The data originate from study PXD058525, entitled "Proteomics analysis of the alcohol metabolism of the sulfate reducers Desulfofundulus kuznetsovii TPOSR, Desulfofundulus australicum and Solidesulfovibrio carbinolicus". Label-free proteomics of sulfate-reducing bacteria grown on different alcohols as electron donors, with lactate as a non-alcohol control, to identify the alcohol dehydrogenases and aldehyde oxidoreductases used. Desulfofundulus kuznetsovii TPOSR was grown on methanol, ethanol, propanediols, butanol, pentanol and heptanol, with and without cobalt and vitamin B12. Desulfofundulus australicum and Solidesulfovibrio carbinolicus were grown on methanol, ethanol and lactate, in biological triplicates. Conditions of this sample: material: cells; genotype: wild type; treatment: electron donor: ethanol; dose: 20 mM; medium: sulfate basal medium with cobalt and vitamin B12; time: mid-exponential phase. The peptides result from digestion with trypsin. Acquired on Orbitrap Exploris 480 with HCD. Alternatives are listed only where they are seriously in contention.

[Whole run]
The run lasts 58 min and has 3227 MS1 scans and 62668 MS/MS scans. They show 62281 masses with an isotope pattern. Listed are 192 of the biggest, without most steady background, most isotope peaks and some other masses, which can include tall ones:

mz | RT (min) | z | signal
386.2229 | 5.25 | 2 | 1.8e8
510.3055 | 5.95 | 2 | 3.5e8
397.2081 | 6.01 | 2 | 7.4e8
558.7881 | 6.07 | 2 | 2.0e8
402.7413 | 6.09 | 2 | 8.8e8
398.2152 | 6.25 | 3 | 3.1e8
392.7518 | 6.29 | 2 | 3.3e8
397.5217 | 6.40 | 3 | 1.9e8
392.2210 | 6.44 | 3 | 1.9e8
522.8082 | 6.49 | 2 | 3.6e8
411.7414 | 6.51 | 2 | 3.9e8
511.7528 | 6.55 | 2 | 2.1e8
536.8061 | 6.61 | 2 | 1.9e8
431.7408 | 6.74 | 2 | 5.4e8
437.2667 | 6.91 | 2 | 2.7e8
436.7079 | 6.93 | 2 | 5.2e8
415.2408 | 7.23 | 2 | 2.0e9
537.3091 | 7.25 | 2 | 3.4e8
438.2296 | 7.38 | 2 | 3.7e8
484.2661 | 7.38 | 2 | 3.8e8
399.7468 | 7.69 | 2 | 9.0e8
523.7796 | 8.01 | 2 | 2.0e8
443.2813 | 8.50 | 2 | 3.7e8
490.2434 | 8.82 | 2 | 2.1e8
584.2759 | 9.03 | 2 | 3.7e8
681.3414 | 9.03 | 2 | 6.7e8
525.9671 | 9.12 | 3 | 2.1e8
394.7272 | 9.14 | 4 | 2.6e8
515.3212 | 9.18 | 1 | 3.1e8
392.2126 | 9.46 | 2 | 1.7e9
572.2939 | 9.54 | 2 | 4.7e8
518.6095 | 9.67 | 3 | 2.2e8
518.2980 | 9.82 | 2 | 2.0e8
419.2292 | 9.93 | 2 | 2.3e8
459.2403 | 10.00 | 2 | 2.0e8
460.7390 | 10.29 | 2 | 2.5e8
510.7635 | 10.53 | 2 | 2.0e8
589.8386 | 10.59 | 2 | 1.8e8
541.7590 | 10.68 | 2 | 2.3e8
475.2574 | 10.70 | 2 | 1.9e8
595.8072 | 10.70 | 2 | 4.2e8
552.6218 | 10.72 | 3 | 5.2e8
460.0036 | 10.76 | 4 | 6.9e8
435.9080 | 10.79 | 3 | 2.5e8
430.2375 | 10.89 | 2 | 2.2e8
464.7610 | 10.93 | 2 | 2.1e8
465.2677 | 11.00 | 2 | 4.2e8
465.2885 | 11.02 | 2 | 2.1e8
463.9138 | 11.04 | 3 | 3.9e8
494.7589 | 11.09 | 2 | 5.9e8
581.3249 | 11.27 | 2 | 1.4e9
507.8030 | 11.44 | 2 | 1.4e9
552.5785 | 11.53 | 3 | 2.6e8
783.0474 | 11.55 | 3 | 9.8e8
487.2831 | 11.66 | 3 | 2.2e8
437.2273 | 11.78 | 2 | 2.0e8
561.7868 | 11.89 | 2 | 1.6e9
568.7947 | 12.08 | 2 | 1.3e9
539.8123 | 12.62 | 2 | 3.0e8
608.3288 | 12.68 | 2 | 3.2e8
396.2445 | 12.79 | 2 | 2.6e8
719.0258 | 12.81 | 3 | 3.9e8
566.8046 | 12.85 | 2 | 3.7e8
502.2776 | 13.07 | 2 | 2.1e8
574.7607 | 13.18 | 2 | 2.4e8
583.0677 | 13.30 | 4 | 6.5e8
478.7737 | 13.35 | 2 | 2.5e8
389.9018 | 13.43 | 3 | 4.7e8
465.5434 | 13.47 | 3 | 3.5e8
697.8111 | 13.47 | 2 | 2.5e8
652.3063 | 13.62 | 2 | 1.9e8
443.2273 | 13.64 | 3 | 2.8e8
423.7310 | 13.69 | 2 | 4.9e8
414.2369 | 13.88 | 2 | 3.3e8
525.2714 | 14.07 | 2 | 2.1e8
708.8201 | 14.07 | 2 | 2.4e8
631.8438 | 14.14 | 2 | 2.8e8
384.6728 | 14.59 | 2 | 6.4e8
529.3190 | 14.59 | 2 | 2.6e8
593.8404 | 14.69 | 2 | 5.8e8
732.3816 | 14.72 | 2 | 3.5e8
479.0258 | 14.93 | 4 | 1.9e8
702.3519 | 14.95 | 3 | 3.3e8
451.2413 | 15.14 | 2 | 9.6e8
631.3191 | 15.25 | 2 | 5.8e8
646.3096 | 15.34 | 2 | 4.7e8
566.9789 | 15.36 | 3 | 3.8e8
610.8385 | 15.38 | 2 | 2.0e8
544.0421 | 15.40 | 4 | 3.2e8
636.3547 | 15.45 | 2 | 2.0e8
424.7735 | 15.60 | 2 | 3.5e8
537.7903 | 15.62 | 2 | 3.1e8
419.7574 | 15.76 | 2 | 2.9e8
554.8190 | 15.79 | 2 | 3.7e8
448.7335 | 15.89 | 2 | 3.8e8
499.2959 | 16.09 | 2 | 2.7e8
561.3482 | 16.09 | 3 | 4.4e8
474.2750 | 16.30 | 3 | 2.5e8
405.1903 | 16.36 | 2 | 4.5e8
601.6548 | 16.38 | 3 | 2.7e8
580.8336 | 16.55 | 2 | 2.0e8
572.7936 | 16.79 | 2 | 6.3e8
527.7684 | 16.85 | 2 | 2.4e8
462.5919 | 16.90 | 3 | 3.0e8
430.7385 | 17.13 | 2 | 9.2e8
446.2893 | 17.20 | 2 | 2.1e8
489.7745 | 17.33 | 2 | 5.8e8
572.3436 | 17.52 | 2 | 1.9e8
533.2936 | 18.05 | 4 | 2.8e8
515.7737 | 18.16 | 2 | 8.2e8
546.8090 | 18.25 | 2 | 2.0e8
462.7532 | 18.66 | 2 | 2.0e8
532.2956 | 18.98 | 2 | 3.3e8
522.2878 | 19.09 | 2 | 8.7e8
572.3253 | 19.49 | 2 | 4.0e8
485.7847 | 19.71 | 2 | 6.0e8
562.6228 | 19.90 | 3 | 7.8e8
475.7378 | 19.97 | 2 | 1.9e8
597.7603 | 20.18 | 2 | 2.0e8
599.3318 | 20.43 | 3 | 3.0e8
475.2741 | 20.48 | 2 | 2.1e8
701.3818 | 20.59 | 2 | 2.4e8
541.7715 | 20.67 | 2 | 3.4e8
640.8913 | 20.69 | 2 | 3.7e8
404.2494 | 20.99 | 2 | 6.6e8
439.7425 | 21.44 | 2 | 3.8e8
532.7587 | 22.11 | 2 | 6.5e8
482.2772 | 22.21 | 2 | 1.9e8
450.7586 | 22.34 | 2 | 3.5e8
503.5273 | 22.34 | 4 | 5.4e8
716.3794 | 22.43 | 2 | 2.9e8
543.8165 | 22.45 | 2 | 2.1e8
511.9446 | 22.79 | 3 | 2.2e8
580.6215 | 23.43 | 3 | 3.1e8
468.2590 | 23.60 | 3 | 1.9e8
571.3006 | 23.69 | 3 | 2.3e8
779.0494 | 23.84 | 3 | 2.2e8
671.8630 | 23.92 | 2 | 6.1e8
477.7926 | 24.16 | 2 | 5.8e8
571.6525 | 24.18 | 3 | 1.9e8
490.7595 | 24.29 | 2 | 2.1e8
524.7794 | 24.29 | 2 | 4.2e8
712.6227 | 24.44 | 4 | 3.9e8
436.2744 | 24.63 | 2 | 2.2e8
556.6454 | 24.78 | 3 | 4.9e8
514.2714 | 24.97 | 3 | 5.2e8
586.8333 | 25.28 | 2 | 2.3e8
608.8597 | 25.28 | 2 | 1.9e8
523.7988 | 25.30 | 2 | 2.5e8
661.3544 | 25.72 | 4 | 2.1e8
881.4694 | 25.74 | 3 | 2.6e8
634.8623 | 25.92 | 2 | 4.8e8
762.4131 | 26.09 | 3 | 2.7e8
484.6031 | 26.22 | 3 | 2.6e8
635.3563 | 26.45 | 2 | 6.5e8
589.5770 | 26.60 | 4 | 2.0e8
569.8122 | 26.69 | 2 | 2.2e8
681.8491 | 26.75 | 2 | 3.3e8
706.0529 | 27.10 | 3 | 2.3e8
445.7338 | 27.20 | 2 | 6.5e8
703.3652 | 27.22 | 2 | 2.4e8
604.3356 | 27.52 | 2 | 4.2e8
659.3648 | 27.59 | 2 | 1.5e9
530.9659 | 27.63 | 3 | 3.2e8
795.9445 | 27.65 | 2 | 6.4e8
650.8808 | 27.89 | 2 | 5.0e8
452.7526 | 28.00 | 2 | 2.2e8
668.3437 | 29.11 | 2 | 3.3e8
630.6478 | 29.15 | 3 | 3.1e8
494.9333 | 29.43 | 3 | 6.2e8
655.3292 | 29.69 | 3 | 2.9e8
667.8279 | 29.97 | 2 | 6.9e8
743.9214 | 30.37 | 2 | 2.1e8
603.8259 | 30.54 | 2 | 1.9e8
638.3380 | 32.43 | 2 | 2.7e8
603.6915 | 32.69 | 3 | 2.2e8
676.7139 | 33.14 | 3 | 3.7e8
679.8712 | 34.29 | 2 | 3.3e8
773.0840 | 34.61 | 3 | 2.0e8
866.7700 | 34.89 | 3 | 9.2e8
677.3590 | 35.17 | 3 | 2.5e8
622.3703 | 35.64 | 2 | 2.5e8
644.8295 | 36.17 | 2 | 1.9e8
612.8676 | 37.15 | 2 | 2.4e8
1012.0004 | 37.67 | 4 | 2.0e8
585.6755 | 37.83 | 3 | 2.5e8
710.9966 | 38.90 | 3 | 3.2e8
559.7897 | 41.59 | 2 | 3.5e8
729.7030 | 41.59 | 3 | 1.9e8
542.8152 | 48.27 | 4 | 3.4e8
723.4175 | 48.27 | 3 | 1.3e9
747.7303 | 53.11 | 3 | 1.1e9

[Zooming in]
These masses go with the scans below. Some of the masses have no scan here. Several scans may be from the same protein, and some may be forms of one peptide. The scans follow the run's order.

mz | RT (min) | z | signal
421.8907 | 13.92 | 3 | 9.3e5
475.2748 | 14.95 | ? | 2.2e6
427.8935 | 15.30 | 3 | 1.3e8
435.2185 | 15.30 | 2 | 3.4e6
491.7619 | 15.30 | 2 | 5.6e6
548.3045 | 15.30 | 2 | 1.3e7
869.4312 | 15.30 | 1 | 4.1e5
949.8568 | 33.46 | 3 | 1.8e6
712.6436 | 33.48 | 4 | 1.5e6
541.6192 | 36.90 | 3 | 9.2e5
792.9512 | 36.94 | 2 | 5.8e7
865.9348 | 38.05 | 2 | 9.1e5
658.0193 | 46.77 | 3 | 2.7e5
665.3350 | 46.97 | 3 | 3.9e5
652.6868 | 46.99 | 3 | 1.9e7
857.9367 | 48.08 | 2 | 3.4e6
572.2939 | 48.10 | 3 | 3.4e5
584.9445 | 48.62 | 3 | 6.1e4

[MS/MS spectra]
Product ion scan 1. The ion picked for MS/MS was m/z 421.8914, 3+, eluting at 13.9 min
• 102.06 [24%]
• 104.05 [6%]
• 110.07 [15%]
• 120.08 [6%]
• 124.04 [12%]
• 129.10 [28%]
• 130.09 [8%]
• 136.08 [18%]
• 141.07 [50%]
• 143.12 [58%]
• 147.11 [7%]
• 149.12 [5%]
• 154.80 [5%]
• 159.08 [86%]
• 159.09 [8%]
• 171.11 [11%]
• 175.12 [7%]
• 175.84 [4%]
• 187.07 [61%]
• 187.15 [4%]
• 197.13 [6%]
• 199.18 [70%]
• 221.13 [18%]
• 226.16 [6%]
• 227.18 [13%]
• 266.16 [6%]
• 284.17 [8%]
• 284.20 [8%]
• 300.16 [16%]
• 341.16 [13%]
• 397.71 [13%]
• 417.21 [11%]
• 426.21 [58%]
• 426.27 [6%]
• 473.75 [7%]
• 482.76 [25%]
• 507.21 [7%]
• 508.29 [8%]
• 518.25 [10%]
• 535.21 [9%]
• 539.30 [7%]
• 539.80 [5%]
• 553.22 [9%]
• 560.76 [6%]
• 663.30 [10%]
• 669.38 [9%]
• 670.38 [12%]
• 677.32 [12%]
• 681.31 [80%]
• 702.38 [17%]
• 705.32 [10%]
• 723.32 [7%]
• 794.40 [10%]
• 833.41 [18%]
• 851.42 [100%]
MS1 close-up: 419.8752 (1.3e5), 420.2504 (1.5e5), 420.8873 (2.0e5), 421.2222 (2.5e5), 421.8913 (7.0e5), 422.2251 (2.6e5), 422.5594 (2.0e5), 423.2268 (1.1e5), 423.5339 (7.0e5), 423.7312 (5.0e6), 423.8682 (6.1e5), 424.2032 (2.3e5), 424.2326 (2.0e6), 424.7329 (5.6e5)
Assignments:
m/z 147.11: y1 +K
m/z 284.17: y2 +H
m/z 518.25: y4 +D[-18.0106]H
m/z 681.31: y5 +Y
m/z 341.16: y5^2
m/z 794.40: y6 +I
m/z 397.71: y6^2
m/z 851.42: y7 +G
m/z 426.21: y7^2
m/z 482.76: y8^2 +I
m/z 539.30: y9^2 +L
m/z 187.07: b2 +GE
m/z 300.16: b3 +L
m/z 129.10: y1-H2O
m/z 130.09: y1-NH3
m/z 266.16: y2-H2O
m/z 663.30: y5-H2O
m/z 833.41: y7-H2O
m/z 417.21: y7-H2O^2
m/z 473.75: y8-H2O^2
m/z 159.08: a2
m/z 143.12: int. IG-CO
m/z 171.11: int. IG
m/z 199.18: int. LI-CO
m/z 227.18: int. LI
m/z 535.21: int. YD[-18.0106]HH
m/z 102.06: imm. E
m/z 110.07: imm. H
m/z 136.08: imm. Y
Sequence: GELIGIYD[-18.0106]HHK
Confidence: high
Could also be: none

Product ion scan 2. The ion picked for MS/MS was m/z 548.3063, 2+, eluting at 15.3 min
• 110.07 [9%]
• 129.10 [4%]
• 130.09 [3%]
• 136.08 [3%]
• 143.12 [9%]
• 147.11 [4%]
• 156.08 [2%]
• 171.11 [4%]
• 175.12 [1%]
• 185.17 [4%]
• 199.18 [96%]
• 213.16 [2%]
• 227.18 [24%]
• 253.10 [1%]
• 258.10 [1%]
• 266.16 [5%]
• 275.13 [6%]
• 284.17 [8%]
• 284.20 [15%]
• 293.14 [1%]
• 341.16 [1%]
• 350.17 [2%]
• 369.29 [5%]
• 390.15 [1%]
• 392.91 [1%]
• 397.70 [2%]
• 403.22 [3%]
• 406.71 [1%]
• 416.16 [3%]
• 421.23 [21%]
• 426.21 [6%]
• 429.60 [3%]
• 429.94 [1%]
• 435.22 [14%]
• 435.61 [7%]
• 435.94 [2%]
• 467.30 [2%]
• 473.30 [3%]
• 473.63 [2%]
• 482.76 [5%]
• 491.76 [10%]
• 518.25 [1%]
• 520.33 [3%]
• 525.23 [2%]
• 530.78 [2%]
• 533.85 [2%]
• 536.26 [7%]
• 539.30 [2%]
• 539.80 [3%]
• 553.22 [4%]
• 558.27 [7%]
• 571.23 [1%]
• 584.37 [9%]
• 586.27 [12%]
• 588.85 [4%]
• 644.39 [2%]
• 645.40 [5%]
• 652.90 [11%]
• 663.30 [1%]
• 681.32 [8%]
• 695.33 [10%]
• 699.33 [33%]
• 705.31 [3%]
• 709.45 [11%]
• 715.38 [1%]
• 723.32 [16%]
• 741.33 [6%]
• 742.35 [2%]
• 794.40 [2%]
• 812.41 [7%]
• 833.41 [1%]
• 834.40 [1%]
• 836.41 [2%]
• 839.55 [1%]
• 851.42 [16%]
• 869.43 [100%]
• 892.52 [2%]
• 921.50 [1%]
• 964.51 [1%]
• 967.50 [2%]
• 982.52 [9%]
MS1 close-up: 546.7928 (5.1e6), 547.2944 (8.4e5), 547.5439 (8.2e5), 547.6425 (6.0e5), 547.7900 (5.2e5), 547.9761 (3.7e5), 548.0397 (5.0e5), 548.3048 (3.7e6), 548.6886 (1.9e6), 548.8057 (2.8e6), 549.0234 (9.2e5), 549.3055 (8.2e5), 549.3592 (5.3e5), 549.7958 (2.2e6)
Assignments:
m/z 147.11: y1 +K
m/z 284.17: y2 +H
m/z 421.23: y3 +H
m/z 536.26: y4 +D
m/z 699.33: y5 +Y
m/z 350.17: y5^2
m/z 812.41: y6 +I
m/z 406.71: y6^2
m/z 869.43: y7 +G
m/z 435.22: y7^2
m/z 982.52: y8 +I
m/z 491.76: y8^2
m/z 227.18: b2 +LI
m/z 284.20: b3 +G
m/z 129.10: y1-H2O
m/z 130.09: y1-NH3
m/z 266.16: y2-H2O
m/z 518.25: y4-H2O
m/z 681.32: y5-H2O
m/z 341.16: y5-H2O^2
m/z 794.40: y6-H2O
m/z 397.70: y6-H2O^2
m/z 851.42: y7-H2O
m/z 426.21: y7-H2O^2
m/z 964.51: y8-H2O
m/z 482.76: y8-H2O^2
m/z 199.18: a2
m/z 539.30: p-H2O^2
m/z 143.12: int. IG-CO
m/z 171.11: int. IG
m/z 253.10: int. DH
m/z 275.13: int. HH
m/z 390.15: int. DHH
m/z 416.16: int. YDH
m/z 553.22: int. YDHH
m/z 110.07: imm. H
m/z 136.08: imm. Y
m/z 539.80: p-H2O^2 M+1
Sequence: LIGIYDHHK
Confidence: very high
Could also be: none

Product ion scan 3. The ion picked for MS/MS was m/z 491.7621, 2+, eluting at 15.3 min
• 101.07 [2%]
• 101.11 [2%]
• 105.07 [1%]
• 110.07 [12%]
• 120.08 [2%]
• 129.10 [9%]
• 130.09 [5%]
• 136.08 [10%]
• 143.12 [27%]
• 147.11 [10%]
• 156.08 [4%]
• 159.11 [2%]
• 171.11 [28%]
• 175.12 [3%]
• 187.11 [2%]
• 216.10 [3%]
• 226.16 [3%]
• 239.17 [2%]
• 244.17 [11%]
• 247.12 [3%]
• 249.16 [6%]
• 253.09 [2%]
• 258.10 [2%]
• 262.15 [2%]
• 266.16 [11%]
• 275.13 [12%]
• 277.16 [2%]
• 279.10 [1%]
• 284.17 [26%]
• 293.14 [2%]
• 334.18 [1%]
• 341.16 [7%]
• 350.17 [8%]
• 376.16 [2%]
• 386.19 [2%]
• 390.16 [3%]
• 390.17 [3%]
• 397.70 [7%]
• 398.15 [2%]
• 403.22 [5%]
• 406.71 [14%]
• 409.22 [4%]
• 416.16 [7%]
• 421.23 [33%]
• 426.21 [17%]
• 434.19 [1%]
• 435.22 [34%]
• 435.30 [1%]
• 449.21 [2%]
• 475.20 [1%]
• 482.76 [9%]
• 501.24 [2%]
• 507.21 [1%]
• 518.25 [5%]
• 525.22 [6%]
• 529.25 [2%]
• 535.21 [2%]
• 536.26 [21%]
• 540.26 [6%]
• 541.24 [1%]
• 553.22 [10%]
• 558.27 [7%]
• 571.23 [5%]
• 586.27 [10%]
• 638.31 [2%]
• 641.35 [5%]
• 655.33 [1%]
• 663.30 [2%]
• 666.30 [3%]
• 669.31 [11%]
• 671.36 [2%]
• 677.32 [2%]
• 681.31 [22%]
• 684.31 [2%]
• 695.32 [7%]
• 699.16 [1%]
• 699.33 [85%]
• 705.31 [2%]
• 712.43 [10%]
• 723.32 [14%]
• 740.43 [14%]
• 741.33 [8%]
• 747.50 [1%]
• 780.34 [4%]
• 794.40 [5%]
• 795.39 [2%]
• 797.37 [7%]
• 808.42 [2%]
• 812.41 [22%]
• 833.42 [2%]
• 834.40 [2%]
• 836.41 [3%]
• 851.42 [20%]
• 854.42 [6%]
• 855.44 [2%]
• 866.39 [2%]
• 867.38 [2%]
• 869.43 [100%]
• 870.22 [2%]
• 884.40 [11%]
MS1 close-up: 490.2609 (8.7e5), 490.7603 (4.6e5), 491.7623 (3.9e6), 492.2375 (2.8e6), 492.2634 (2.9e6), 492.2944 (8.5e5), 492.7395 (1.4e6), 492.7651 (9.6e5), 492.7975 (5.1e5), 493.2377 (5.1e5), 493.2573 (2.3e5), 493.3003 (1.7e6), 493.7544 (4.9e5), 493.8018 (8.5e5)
Relative to scan 2, this peptide measures about 113.09 Da lighter. The two peak together, so the shorter may have broken off the longer in the ion source. Recurring here: scan 2's y3, y4, y5, y5^2, y6, y6^2, y7 and y7^2. Shifted by that mass: scan 2's b3 to 171.11 (b2 here).
Assignments:
m/z 147.11: y1 +K
m/z 284.17: y2 +H
m/z 421.23: y3 +H
m/z 536.26: y4 +D
m/z 699.33: y5 +Y
m/z 350.17: y5^2
m/z 812.41: y6 +I
m/z 406.71: y6^2
m/z 869.43: y7 +G
m/z 435.22: y7^2
m/z 171.11: b2 +IG
m/z 836.41: b7
m/z 129.10: y1-H2O
m/z 130.09: y1-NH3
m/z 266.16: y2-H2O
m/z 403.22: y3-H2O
m/z 518.25: y4-H2O
m/z 681.31: y5-H2O
m/z 341.16: y5-H2O^2
m/z 794.40: y6-H2O
m/z 397.70: y6-H2O^2
m/z 851.42: y7-H2O
m/z 426.21: y7-H2O^2
m/z 143.12: a2
m/z 808.42: a7
m/z 482.76: p-H2O^2
m/z 249.16: int. IY-CO
m/z 253.09: int. DH
m/z 275.13: int. HH
m/z 277.16: int. IY
m/z 279.10: int. YD
m/z 334.18: int. GIY
m/z 416.16: int. YDH
m/z 449.21: int. GIYD
m/z 529.25: int. IYDH
m/z 553.22: int. YDHH
m/z 101.11: imm. K
m/z 110.07: imm. H
m/z 136.08: imm. Y
Sequence: IGIYDHHK
Confidence: very high
Could also be: none

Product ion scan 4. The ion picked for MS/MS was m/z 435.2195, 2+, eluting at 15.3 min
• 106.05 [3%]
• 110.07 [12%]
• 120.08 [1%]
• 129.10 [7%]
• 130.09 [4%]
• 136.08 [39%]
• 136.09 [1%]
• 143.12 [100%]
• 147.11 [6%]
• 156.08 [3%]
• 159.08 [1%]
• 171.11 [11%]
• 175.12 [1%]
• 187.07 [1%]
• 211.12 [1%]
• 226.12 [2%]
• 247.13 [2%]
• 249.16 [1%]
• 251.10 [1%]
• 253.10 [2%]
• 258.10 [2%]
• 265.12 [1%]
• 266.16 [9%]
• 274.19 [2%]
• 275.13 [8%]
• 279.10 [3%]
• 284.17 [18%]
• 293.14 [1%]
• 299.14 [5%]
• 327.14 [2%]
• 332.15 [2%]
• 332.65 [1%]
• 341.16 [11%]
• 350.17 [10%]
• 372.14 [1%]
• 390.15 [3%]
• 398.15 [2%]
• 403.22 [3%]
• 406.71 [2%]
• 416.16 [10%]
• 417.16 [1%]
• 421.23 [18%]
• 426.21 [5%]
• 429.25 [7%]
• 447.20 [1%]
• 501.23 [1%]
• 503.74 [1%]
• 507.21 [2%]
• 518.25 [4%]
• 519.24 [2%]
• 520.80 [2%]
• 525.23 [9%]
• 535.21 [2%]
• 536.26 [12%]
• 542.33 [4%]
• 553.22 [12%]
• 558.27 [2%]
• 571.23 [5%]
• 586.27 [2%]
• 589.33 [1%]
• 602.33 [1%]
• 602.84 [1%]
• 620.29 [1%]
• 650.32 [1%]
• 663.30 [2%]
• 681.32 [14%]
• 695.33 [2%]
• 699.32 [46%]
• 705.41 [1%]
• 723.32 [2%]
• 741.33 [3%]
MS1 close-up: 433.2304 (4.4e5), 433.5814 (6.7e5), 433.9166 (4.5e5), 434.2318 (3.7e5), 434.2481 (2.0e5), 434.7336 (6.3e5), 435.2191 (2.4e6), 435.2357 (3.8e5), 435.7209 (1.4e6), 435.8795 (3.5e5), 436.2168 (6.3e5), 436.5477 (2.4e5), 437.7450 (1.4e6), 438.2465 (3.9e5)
Compared with scan 3, the neutral mass is about 113.09 Da lighter. The two peak together, so the shorter may have broken off the longer in the ion source. Shared peaks include that scan's y1, y2, y3, y4, y5, y5^2 and y6^2. Moved by the same mass: scan 3's b7 to 723.32 (b6 here).
Assignments:
m/z 147.11: y1 +K
m/z 284.17: y2 +H
m/z 421.23: y3 +H
m/z 536.26: y4 +D
m/z 699.32: y5 +Y
m/z 350.17: y5^2
m/z 406.71: y6^2 +I
m/z 171.11: b2 +GI
m/z 586.27: b5 +YDH
m/z 723.32: b6 +H
m/z 129.10: y1-H2O
m/z 130.09: y1-NH3
m/z 266.16: y2-H2O
m/z 403.22: y3-H2O
m/z 518.25: y4-H2O
m/z 681.32: y5-H2O
m/z 341.16: y5-H2O^2
m/z 143.12: a2
m/z 558.27: a5
m/z 695.33: a6
m/z 426.21: p-H2O^2
m/z 247.13: int. HH-CO
m/z 251.10: int. YD-CO
m/z 253.10: int. DH
m/z 275.13: int. HH
m/z 279.10: int. YD
m/z 390.15: int. DHH
m/z 416.16: int. YDH
m/z 553.22: int. YDHH
m/z 110.07: imm. H
m/z 136.08: imm. Y
Sequence: GIYDHHK
Confidence: very high
Could also be: none

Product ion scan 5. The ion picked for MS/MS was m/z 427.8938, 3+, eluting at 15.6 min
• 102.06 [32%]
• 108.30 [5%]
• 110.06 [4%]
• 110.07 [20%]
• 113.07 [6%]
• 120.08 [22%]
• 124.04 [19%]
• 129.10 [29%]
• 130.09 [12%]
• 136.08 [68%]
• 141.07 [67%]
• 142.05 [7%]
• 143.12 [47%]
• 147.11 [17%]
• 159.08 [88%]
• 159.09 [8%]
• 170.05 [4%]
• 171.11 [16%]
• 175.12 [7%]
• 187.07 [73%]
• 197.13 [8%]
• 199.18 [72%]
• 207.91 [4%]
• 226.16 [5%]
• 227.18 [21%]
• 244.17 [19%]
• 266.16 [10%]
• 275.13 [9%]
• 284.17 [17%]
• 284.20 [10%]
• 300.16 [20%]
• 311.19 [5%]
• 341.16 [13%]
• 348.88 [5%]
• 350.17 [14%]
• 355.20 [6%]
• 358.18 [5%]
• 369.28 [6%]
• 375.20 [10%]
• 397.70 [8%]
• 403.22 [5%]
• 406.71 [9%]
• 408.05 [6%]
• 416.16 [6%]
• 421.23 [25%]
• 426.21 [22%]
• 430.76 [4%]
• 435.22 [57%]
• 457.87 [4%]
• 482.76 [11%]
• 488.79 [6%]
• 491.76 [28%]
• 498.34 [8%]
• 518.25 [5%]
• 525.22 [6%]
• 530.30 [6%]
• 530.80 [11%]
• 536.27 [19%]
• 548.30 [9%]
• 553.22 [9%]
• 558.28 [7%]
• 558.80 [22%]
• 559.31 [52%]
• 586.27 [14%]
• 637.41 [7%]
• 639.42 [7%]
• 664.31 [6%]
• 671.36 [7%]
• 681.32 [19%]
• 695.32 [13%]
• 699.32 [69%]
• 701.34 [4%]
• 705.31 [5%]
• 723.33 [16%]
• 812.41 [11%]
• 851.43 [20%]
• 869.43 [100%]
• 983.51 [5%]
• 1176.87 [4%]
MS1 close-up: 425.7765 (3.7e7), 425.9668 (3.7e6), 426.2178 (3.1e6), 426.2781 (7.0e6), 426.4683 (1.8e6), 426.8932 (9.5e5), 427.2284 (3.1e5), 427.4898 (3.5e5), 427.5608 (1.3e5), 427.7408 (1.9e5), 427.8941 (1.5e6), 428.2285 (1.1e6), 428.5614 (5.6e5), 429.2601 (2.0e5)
Against scan 1, this peptide measures about 18.01 Da heavier. The peaks in common include that scan's b2, b3, y1 and y2. Moved by the same mass, divided by the ion's charge: that scan's y4 to 536.27, y5 to 699.32, y5^2 to 350.17, y6 to 812.41, y6^2 to 406.71.
Assignments:
m/z 147.11: y1 +K
m/z 284.17: y2 +H
m/z 421.23: y3 +H
m/z 536.27: y4 +D
m/z 699.32: y5 +Y
m/z 350.17: y5^2
m/z 812.41: y6 +I
m/z 406.71: y6^2
m/z 869.43: y7 +G
m/z 435.22: y7^2
m/z 491.76: y8^2 +I
m/z 548.30: y9^2 +L
m/z 187.07: b2 +GE
m/z 300.16: b3 +L
m/z 129.10: y1-H2O
m/z 130.09: y1-NH3
m/z 266.16: y2-H2O
m/z 403.22: y3-H2O
m/z 518.25: y4-H2O
m/z 681.32: y5-H2O
m/z 341.16: y5-H2O^2
m/z 397.70: y6-H2O^2
m/z 851.43: y7-H2O
m/z 426.21: y7-H2O^2
m/z 482.76: y8-H2O^2
m/z 159.08: a2
m/z 143.12: int. IG-CO
m/z 171.11: int. IG
m/z 199.18: int. LI-CO
m/z 227.18: int. LI
m/z 275.13: int. HH
m/z 416.16: int. YDH
m/z 553.22: int. YDHH
m/z 102.06: imm. E
m/z 110.07: imm. H
m/z 136.08: imm. Y
Sequence: GELIGIYDHHK
Confidence: very high
Could also be: none

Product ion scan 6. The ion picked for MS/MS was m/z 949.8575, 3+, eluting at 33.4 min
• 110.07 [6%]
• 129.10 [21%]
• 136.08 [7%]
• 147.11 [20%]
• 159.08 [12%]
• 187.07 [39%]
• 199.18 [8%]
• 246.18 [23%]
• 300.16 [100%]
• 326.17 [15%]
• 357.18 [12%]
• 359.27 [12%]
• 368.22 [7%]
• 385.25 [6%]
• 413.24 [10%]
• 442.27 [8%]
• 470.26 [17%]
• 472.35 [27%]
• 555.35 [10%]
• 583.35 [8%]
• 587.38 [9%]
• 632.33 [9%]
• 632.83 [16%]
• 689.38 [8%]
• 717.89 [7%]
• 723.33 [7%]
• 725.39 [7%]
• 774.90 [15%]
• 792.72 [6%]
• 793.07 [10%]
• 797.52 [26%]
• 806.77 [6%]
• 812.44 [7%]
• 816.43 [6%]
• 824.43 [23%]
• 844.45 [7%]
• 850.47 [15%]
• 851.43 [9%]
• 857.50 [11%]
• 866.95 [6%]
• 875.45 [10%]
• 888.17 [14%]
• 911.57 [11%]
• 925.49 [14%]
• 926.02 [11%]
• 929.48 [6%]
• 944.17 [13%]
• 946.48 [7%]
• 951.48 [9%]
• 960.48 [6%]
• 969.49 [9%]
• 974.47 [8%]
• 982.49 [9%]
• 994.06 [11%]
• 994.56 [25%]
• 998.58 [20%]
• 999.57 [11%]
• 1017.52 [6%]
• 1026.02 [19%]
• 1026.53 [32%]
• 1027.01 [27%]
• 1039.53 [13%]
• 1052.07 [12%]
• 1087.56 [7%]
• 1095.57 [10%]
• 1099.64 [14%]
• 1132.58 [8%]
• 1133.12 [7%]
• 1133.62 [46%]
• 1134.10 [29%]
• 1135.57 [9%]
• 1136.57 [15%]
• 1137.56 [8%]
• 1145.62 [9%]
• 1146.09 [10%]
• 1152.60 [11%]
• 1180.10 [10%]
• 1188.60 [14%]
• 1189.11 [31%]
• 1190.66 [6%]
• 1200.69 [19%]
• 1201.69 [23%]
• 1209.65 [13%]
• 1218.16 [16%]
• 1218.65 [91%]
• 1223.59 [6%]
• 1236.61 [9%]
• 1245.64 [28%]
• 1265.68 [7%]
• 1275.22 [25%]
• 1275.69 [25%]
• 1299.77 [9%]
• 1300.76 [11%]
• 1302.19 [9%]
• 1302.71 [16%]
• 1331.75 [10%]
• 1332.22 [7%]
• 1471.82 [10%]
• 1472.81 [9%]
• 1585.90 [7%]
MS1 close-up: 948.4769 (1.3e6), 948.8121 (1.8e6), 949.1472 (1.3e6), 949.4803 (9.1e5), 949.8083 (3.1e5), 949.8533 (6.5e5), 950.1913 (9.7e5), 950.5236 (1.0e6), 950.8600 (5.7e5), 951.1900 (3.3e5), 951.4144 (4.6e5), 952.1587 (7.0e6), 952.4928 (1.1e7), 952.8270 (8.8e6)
Relative to scan 5, this peptide measures about 1565.89 Da heavier. Shared peaks include scan 5's b2, b3 and y1. Moved by the same mass, divided by the ion's charge: that scan's y5^2 to 1133.12 (y20^2 here), y7^2 to 1218.16 (y22^2 here).
Assignments:
m/z 147.11: y1 +K
m/z 246.18: y2 +V
m/z 359.27: y3 +L
m/z 472.35: y4 +I
m/z 587.38: y5 +D
m/z 797.52: y7 +PL
m/z 911.57: y8 +N
m/z 998.58: y9 +S
m/z 1099.64: y10 +T
m/z 1200.69: y11 +T
m/z 1299.77: y12 +V
m/z 1471.82: y14 +GD
m/z 994.06: y18^2
m/z 1133.12: y20^2 +YD
m/z 1218.16: y22^2 +GI
m/z 187.07: b2 +GE
m/z 300.16: b3 +L
m/z 413.24: b4 +I
m/z 470.26: b5 +G
m/z 583.35: b6 +I
m/z 1135.57: b10
m/z 632.33: b11^2 +K
m/z 774.90: b14^2 +LGD
m/z 824.43: b15^2 +V
m/z 925.49: b17^2 +TT
m/z 1026.02: b19^2 +SN
m/z 1188.60: b22^2 +PLD
m/z 129.10: y1-H2O
m/z 1209.65: y22-NH3^2
m/z 1265.68: y23-H2O^2
m/z 1245.64: b11-H2O
m/z 960.48: b18-NH3^2
m/z 1017.52: b19-NH3^2
m/z 1180.10: b22-NH3^2
m/z 1236.61: b23-NH3^2
m/z 159.08: a2
m/z 442.27: a5
m/z 555.35: a6
m/z 944.17: p-NH3^3
m/z 326.17: int. PLD
m/z 110.07: imm. H
m/z 136.08: imm. Y
m/z 994.56: y18^2 M+1
m/z 1026.53: b19^2 M+1
m/z 1189.11: b22^2 M+1
m/z 1201.69: y11 M+1
m/z 1300.76: y12 M+1
Sequence: GELIGIYDHHKLGDVTTSNPLDILVK
Confidence: very high
Could also be: none

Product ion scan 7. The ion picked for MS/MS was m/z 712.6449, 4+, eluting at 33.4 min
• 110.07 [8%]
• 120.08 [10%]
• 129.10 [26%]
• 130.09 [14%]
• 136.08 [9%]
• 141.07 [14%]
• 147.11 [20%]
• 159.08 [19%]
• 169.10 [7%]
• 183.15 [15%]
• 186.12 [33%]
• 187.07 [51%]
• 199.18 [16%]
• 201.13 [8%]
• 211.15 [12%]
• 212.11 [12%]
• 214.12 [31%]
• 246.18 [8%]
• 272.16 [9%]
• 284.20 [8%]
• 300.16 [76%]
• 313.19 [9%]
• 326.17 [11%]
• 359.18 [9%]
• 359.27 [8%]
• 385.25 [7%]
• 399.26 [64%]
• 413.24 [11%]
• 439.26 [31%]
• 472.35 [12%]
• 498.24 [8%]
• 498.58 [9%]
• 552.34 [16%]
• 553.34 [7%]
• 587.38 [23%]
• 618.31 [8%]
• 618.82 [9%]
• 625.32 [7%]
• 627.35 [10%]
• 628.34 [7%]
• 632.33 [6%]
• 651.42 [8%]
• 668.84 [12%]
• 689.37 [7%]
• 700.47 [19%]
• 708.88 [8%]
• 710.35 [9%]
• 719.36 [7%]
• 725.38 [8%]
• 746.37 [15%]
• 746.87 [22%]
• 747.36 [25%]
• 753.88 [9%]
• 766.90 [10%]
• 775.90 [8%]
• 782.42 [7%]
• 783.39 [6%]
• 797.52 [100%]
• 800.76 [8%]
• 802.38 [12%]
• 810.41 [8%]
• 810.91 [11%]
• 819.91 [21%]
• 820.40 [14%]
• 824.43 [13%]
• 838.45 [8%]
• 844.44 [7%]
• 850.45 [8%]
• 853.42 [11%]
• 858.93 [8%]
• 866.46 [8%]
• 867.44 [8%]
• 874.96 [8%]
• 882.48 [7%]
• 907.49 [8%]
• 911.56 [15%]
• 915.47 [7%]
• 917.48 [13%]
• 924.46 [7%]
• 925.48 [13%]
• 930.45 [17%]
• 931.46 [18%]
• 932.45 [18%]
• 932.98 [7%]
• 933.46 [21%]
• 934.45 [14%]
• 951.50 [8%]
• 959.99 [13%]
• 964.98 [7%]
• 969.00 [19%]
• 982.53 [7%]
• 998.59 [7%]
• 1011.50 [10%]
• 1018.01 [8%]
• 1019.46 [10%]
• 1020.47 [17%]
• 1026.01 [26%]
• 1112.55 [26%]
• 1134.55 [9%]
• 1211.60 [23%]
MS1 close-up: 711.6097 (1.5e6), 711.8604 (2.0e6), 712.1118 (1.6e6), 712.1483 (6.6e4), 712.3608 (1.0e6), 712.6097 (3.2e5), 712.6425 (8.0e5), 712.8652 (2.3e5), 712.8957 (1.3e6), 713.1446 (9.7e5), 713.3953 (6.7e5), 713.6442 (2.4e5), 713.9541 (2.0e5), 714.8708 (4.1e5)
Same neutral mass as scan 6, in a different charge state and at about the same time. Recurring here: scan 6's y1, y2, y3, y4, y5, y7, y8 and y9.
Assignments:
m/z 147.11: y1 +K
m/z 246.18: y2 +V
m/z 359.27: y3 +L
m/z 472.35: y4 +I
m/z 587.38: y5 +D
m/z 700.47: y6 +L
m/z 797.52: y7 +P
m/z 399.26: y7^2
m/z 911.56: y8 +N
m/z 998.59: y9 +S
m/z 187.07: b2 +GE
m/z 300.16: b3 +L
m/z 413.24: b4 +I
m/z 632.33: b11^2
m/z 824.43: b15^2
m/z 874.96: b16^2 +T
m/z 925.48: b17^2 +T
m/z 969.00: b18^2 +S
m/z 1026.01: b19^2 +N
m/z 129.10: y1-H2O
m/z 130.09: y1-NH3
m/z 708.88: b13-NH3^2
m/z 866.46: b16-NH3^2
m/z 959.99: b18-H2O^2
m/z 159.08: a2
m/z 272.16: a3
m/z 385.25: a4
m/z 284.20: int. LIG
m/z 326.17: int. PLD
m/z 439.26: int. PLDI
m/z 552.34: int. PLDIL
m/z 110.07: imm. H
m/z 136.08: imm. Y
Sequence: GELIGIYDHHKLGDVTTSNPLDILVK
Confidence: very high
Could also be: none
Looks chimeric with: NVVTSAEFEAMVK (2+), giving b2 214.12, b3 313.19, y7 853.42, y8 924.46, y11 1211.60

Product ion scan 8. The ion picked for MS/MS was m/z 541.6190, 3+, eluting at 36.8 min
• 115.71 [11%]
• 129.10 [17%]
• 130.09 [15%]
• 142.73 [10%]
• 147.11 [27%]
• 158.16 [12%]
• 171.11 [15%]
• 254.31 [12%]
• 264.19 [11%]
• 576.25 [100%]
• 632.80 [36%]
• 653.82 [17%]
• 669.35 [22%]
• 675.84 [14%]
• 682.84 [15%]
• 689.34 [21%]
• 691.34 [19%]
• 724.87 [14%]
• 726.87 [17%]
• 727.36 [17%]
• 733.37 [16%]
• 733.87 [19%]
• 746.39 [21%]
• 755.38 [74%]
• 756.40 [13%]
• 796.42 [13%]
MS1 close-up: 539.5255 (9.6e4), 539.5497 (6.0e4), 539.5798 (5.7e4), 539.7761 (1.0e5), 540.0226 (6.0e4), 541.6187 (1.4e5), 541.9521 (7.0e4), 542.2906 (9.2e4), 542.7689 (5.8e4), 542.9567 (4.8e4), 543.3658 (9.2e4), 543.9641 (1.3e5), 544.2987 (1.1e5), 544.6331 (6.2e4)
Assignments:
m/z 147.11: y1 +K
m/z 726.87: y13^2
m/z 755.38: y14^2 +G
m/z 171.11: b2 +LG
m/z 129.10: y1-H2O
m/z 130.09: y1-NH3
Sequence: LGDVTTSNPLDILVK and a calcium ion in place of two protons (+37.947 Da), position not fixed by the fragments
Confidence: low
Could also be: none

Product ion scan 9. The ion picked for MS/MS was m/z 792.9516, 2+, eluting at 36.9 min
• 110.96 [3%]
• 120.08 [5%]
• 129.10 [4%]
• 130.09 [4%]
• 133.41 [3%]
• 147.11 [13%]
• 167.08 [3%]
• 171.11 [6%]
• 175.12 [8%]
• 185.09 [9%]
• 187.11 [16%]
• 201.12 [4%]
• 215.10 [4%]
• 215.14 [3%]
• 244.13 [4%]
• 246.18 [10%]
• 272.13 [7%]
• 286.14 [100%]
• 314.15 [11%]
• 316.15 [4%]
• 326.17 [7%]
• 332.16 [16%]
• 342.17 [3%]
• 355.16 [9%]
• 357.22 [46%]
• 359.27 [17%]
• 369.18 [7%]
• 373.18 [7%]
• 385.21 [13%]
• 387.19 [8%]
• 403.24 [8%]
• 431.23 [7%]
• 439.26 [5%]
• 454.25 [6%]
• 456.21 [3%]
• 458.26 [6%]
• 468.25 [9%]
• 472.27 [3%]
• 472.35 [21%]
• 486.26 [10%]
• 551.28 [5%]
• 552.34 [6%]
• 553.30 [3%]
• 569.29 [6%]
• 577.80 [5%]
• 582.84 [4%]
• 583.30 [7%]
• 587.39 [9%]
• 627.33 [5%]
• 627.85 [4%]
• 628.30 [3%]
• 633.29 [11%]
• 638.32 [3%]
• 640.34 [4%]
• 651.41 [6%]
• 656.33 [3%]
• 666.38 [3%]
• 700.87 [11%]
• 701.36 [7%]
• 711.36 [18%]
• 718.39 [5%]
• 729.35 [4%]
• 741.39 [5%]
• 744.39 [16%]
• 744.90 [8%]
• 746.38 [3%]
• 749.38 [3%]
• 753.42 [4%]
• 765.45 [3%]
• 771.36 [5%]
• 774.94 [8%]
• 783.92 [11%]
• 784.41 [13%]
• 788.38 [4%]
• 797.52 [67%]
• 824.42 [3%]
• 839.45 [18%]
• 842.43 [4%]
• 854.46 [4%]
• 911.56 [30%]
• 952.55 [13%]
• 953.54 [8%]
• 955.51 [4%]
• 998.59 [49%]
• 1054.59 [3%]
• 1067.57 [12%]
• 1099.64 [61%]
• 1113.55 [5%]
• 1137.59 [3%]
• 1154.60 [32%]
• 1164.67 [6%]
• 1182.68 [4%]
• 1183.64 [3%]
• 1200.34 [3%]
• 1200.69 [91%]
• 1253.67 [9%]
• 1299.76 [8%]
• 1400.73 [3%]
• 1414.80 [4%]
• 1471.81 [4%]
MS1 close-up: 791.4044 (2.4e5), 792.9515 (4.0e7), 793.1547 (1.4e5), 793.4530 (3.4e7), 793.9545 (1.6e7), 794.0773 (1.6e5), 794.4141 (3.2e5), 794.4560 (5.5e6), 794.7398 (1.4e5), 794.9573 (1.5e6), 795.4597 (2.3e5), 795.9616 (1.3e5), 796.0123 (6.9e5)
Compared with scan 7, this peptide measures about 1262.66 Da lighter. Shared peaks include scan 7's y1, y2, y3, y4, y5, y7, y8 and y9.
Assignments:
m/z 147.11: y1 +K
m/z 246.18: y2 +V
m/z 359.27: y3 +L
m/z 472.35: y4 +I
m/z 587.39: y5 +D
m/z 797.52: y7 +PL
m/z 911.56: y8 +N
m/z 998.59: y9 +S
m/z 1099.64: y10 +T
m/z 1200.69: y11 +T
m/z 1299.76: y12 +V
m/z 1414.80: y13 +D
m/z 1471.81: y14 +G
m/z 171.11: b2 +LG
m/z 286.14: b3 +D
m/z 385.21: b4 +V
m/z 486.26: b5 +T
m/z 788.38: b8 +TSN
m/z 1113.55: b11 +PLD
m/z 129.10: y1-H2O
m/z 130.09: y1-NH3
m/z 1182.68: y11-H2O
m/z 468.25: b5-H2O
m/z 569.29: b6-H2O
m/z 656.33: b7-H2O
m/z 771.36: b8-NH3
m/z 357.22: a4
m/z 458.26: a5
m/z 187.11: int. DV-CO
m/z 201.12: int. VT
m/z 215.10: int. DV
m/z 272.13: int. GDV
m/z 316.15: int. DVT
m/z 326.17: int. PLD
m/z 373.18: int. GDVT
m/z 439.26: int. PLDI
m/z 552.34: int. PLDIL
m/z 651.41: int. PLDILV
Sequence: LGDVTTSNPLDILVK
Confidence: very high
Could also be: none

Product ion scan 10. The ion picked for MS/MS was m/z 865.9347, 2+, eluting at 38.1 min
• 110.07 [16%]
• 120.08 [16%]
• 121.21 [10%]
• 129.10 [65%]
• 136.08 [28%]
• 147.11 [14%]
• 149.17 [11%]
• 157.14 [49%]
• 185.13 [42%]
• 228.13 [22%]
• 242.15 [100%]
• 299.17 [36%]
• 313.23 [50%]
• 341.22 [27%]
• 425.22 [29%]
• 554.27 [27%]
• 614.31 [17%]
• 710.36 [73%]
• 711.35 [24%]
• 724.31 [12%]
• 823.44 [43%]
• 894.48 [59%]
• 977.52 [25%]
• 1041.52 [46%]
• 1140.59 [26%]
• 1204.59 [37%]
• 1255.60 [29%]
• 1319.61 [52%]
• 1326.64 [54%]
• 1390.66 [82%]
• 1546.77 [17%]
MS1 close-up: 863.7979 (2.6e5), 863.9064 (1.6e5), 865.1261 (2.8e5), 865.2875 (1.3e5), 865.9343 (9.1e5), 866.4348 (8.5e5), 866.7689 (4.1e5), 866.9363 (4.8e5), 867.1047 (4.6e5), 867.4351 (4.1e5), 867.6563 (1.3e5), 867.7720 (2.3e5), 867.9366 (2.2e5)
Assignments:
m/z 147.11: y1 +K
m/z 425.22: y3 +MF
m/z 554.27: y4 +E
m/z 710.36: y6 +GV
m/z 823.44: y7 +L
m/z 894.48: y8 +A
m/z 1041.52: y9 +M[+15.9949]
m/z 1204.59: y10 +Y
m/z 1319.61: y11 +D
m/z 1390.66: y12 +A
m/z 185.13: b2 +IA
m/z 242.15: b3 +G
m/z 341.22: b4 +V
m/z 129.10: y1-H2O
m/z 977.52: y9-CH4SO
m/z 1326.64: y12-CH4SO
m/z 157.14: a2
m/z 313.23: a4
m/z 228.13: int. AGV
m/z 299.17: int. AGVA
m/z 120.08: imm. F
m/z 136.08: imm. Y
Sequence: IAGVADYM[+15.9949]ALGVEMFK
Confidence: very high
Could also be: none

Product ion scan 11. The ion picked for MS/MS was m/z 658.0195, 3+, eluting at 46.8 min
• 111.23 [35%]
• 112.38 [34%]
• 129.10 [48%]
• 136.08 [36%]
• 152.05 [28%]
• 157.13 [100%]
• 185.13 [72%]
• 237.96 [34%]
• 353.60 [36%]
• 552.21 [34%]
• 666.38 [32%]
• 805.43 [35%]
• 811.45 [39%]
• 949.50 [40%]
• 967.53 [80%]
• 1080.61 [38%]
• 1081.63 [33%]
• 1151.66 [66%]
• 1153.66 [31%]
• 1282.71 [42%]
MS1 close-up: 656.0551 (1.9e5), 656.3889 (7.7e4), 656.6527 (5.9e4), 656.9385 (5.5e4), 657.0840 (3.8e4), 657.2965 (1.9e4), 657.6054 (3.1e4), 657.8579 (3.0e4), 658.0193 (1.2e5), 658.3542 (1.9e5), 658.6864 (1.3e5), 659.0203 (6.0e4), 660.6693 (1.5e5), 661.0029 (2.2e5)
Assignments:
m/z 811.45: y6
m/z 967.53: y8 +GV
m/z 1080.61: y9 +L
m/z 1151.66: y10 +A
m/z 1282.71: y11 +M
m/z 185.13: b2 +IA
m/z 129.10: y1-H2O
m/z 949.50: y8-H2O
m/z 157.13: a2
m/z 136.08: imm. Y
Sequence: IAGVADYMALGVEM[+15.9949]FKIK
Confidence: high
Could also be: none

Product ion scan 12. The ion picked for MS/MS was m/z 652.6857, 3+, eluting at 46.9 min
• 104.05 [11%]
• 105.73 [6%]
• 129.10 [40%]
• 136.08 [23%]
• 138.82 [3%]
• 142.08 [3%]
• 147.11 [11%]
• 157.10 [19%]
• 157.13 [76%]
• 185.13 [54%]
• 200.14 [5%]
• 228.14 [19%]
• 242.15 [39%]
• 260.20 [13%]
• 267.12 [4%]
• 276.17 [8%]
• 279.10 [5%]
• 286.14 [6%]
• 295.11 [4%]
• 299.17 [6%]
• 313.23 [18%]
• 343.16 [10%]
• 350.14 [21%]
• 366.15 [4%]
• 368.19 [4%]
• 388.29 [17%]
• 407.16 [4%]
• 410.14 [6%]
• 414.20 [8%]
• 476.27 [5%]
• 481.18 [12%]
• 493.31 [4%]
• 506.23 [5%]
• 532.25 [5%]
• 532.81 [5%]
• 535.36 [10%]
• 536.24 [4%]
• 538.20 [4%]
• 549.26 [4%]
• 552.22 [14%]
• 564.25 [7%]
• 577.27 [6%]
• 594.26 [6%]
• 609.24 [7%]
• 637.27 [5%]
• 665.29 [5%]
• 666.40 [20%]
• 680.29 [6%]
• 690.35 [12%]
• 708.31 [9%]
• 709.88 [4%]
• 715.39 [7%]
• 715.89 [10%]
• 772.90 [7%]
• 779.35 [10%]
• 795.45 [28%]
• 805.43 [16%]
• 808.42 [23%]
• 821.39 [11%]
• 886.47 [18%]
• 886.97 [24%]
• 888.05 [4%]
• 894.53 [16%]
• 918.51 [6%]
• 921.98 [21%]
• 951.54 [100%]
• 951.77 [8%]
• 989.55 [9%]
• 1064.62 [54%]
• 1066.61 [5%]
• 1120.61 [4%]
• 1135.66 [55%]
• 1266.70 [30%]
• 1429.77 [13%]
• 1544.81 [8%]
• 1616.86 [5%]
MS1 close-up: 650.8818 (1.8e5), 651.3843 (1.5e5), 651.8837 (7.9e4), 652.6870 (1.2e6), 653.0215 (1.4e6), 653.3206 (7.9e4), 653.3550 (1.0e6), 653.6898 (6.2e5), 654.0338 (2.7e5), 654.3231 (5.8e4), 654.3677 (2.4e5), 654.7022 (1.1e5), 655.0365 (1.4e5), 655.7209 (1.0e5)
Against scan 11, the neutral mass is about 16.00 Da lighter. The peaks in common include that scan's b2. Moved by the same mass: scan 11's y6 to 795.45, y8 to 951.54, y9 to 1064.62, y10 to 1135.66, y11 to 1266.70.
Assignments:
m/z 147.11: y1 +K
m/z 260.20: y2 +I
m/z 388.29: y3 +K
m/z 535.36: y4 +F
m/z 666.40: y5 +M
m/z 795.45: y6 +E
m/z 894.53: y7 +V
m/z 951.54: y8 +G
m/z 476.27: y8^2
m/z 1064.62: y9 +L
m/z 532.81: y9^2
m/z 1135.66: y10 +A
m/z 1266.70: y11 +M
m/z 1429.77: y12 +Y
m/z 715.39: y12^2
m/z 1544.81: y13 +D
m/z 772.90: y13^2
m/z 808.42: y14^2 +A
m/z 886.47: y16^2 +GV
m/z 921.98: y17^2 +A
m/z 185.13: b2 +IA
m/z 242.15: b3 +G
m/z 690.35: b7
m/z 821.39: b8 +M
m/z 129.10: y1-H2O
m/z 157.13: a2
m/z 157.10: int. GV
m/z 228.14: int. AGV
m/z 267.12: int. YM-CO
m/z 276.17: int. FK
m/z 279.10: int. DY
m/z 286.14: int. VAD
m/z 295.11: int. YM
m/z 299.17: int. AGVA
m/z 343.16: int. GVAD
m/z 350.14: int. ADY
m/z 410.14: int. DYM
m/z 481.18: int. ADYM
m/z 104.05: imm. M
m/z 136.08: imm. Y
m/z 715.89: y12^2 M+1
m/z 886.97: y16^2 M+1
Sequence: IAGVADYMALGVEMFKIK
Confidence: very high
Could also be: none

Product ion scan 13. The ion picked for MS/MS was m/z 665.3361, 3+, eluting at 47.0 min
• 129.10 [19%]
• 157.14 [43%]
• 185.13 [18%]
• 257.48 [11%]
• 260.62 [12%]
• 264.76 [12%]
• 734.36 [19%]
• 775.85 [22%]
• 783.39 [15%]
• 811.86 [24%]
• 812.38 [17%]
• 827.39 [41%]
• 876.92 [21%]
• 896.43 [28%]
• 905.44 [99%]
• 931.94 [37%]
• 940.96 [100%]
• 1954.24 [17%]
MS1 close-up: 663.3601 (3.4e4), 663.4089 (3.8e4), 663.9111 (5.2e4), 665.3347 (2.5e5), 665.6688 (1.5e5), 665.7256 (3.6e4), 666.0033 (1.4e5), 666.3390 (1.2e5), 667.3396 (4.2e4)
Assignments:
m/z 734.36: y12^2
m/z 827.39: y14^2 +AD
m/z 876.92: y15^2 +V
m/z 905.44: y16^2 +G
m/z 940.96: y17^2 +A
m/z 185.13: b2 +IA
m/z 129.10: y1-H2O
m/z 896.43: y16-H2O^2
m/z 931.94: y17-H2O^2
m/z 157.14: a2
Sequence: IAGVADYMALGVEMFKIK with a calcium ion in place of two protons (+37.947 Da) (unlocalised)
Confidence: low
Could also be: none

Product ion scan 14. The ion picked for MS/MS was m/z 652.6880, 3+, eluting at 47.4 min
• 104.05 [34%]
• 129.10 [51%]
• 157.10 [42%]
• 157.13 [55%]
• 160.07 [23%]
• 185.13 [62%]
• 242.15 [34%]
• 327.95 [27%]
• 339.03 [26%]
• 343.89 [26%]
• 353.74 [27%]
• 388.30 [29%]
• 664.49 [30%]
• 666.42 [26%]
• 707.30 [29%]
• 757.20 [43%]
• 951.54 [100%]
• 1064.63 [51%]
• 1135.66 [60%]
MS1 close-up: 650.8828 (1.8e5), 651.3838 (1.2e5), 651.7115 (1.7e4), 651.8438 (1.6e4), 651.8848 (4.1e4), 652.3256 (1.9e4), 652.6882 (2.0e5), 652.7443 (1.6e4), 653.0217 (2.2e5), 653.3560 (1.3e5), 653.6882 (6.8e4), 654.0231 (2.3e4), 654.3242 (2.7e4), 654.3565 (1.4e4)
The same precursor as scan 12. Recurring here: scan 12's b2, b3, y3, y8, y9 and y10.
Assignments:
m/z 388.30: y3 +KIK
m/z 951.54: y8
m/z 1064.63: y9 +L
m/z 1135.66: y10 +A
m/z 185.13: b2 +IA
m/z 242.15: b3 +G
m/z 129.10: y1-H2O
m/z 157.13: a2
m/z 157.10: int. GV
m/z 104.05: imm. M
Sequence: IAGVADYMALGVEMFKIK
Confidence: high
Could also be: none

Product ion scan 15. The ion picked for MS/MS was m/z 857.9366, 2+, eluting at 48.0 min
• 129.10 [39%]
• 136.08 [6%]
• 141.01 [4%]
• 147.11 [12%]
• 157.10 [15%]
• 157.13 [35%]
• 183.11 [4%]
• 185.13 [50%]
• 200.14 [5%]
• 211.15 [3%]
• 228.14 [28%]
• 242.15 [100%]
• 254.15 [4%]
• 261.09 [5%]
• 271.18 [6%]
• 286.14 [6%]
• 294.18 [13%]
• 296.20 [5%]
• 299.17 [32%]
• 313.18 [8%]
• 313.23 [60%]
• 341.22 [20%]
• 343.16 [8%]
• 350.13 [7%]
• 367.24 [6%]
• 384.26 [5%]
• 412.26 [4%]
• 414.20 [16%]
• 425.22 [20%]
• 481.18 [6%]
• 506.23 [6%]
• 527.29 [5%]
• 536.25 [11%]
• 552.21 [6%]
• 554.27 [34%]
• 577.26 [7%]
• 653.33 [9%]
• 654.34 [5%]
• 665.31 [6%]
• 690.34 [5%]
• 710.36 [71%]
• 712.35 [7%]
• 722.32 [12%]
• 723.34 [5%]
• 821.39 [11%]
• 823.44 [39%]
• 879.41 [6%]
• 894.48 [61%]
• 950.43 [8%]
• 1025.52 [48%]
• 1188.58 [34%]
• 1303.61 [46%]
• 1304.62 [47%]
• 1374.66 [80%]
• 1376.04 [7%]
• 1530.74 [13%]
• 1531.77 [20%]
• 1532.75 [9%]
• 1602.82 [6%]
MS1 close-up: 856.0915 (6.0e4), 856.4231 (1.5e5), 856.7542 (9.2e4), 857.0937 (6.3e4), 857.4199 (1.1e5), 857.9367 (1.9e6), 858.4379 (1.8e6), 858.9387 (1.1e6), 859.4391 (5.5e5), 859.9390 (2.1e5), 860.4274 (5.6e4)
Against scan 10, this peptide measures about 16.00 Da lighter. The peaks in common include that scan's b3, b4, y1, y3, y4, y6, y7 and y8. Shifted by that mass: scan 10's y9 to 1025.52, y10 to 1188.58, y11 to 1303.61, y12 to 1374.66.
Assignments:
m/z 147.11: y1 +K
m/z 294.18: y2 +F
m/z 425.22: y3 +M
m/z 554.27: y4 +E
m/z 653.33: y5 +V
m/z 710.36: y6 +G
m/z 823.44: y7 +L
m/z 894.48: y8 +A
m/z 1025.52: y9 +M
m/z 1188.58: y10 +Y
m/z 1303.61: y11 +D
m/z 1374.66: y12 +A
m/z 1530.74: y14 +GV
m/z 185.13: b2 +IA
m/z 242.15: b3 +G
m/z 341.22: b4 +V
m/z 412.26: b5 +A
m/z 690.34: b7 +DY
m/z 821.39: b8 +M
m/z 129.10: y1-H2O
m/z 536.25: y4-H2O
m/z 157.13: a2
m/z 313.23: a4
m/z 384.26: a5
m/z 157.10: int. GV
m/z 228.14: int. AGV
m/z 261.09: int. EM
m/z 286.14: int. VAD
m/z 299.17: int. AGVA
m/z 343.16: int. GVAD
m/z 481.18: int. ADYM
m/z 136.08: imm. Y
m/z 1304.62: y11 M+1
Sequence: IAGVADYMALGVEMFK
Confidence: very high
Could also be: none

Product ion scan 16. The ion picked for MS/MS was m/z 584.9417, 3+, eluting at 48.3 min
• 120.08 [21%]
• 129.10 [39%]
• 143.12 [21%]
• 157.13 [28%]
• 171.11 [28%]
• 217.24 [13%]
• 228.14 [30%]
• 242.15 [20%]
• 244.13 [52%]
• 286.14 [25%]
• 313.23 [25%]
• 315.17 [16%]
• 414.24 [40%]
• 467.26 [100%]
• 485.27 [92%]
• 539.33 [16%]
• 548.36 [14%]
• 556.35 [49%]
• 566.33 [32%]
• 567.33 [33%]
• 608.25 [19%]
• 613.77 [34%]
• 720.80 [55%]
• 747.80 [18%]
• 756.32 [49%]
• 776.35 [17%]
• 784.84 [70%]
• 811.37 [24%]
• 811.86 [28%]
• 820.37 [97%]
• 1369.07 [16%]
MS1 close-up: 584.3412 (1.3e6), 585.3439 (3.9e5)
Assignments: none
Sequence: none found

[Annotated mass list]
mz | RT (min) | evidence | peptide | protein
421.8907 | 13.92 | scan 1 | GELIGIYD[-18.0106]HHK | inorganic diphosphatase (A0A4P6HRG7)
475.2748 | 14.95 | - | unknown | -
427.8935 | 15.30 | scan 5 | GELIGIYDHHK | inorganic diphosphatase (A0A4P6HRG7)
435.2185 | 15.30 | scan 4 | GIYDHHK | inorganic diphosphatase (A0A4P6HRG7)
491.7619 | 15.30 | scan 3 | IGIYDHHK | inorganic diphosphatase (A0A4P6HRG7)
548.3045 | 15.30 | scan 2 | LIGIYDHHK | inorganic diphosphatase (A0A4P6HRG7)
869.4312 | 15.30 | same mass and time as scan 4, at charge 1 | GIYDHHK | inorganic diphosphatase (A0A4P6HRG7)
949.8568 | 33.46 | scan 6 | GELIGIYDHHKLGDVTTSNPLDILVK | inorganic diphosphatase (A0A4P6HRG7)
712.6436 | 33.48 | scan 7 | GELIGIYDHHKLGDVTTSNPLDILVK | inorganic diphosphatase (A0A4P6HRG7)
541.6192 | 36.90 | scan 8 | LGDVTTSNPLDILVK + a calcium ion in place of two protons (+37.947 Da) (site open) (only a guess) | inorganic diphosphatase (A0A4P6HRG7), if the peptide is right
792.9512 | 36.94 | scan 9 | LGDVTTSNPLDILVK | inorganic diphosphatase (A0A4P6HRG7)
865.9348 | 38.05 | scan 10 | IAGVADYM[+15.9949]ALGVEMFK | inorganic diphosphatase (A0A4P6HRG7)
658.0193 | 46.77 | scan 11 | IAGVADYMALGVEM[+15.9949]FKIK | inorganic diphosphatase (A0A4P6HRG7)
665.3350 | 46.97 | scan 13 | IAGVADYMALGVEMFKIK plus a calcium ion in place of two protons (+37.947 Da), site not determined (only a guess) | inorganic diphosphatase (A0A4P6HRG7), if the peptide is right
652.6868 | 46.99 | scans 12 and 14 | IAGVADYMALGVEMFKIK | inorganic diphosphatase (A0A4P6HRG7)
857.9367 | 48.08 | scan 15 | IAGVADYMALGVEMFK | inorganic diphosphatase (A0A4P6HRG7)
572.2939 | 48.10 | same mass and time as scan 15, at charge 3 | IAGVADYMALGVEMFK | inorganic diphosphatase (A0A4P6HRG7)
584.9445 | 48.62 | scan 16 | unknown | -

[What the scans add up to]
- Scans 1, 2, 3, 4, 5, 6, 7, 9, 10, 11, 12, 14 and 15: 8 peptides of inorganic diphosphatase (C3Y92_11915, A0A4P6HRG7, Solidesulfovibrio carbinolicus). These scans cover residues 87-112 and 170-187 of its 306 residues. Scans 8 and 13 may belong here too.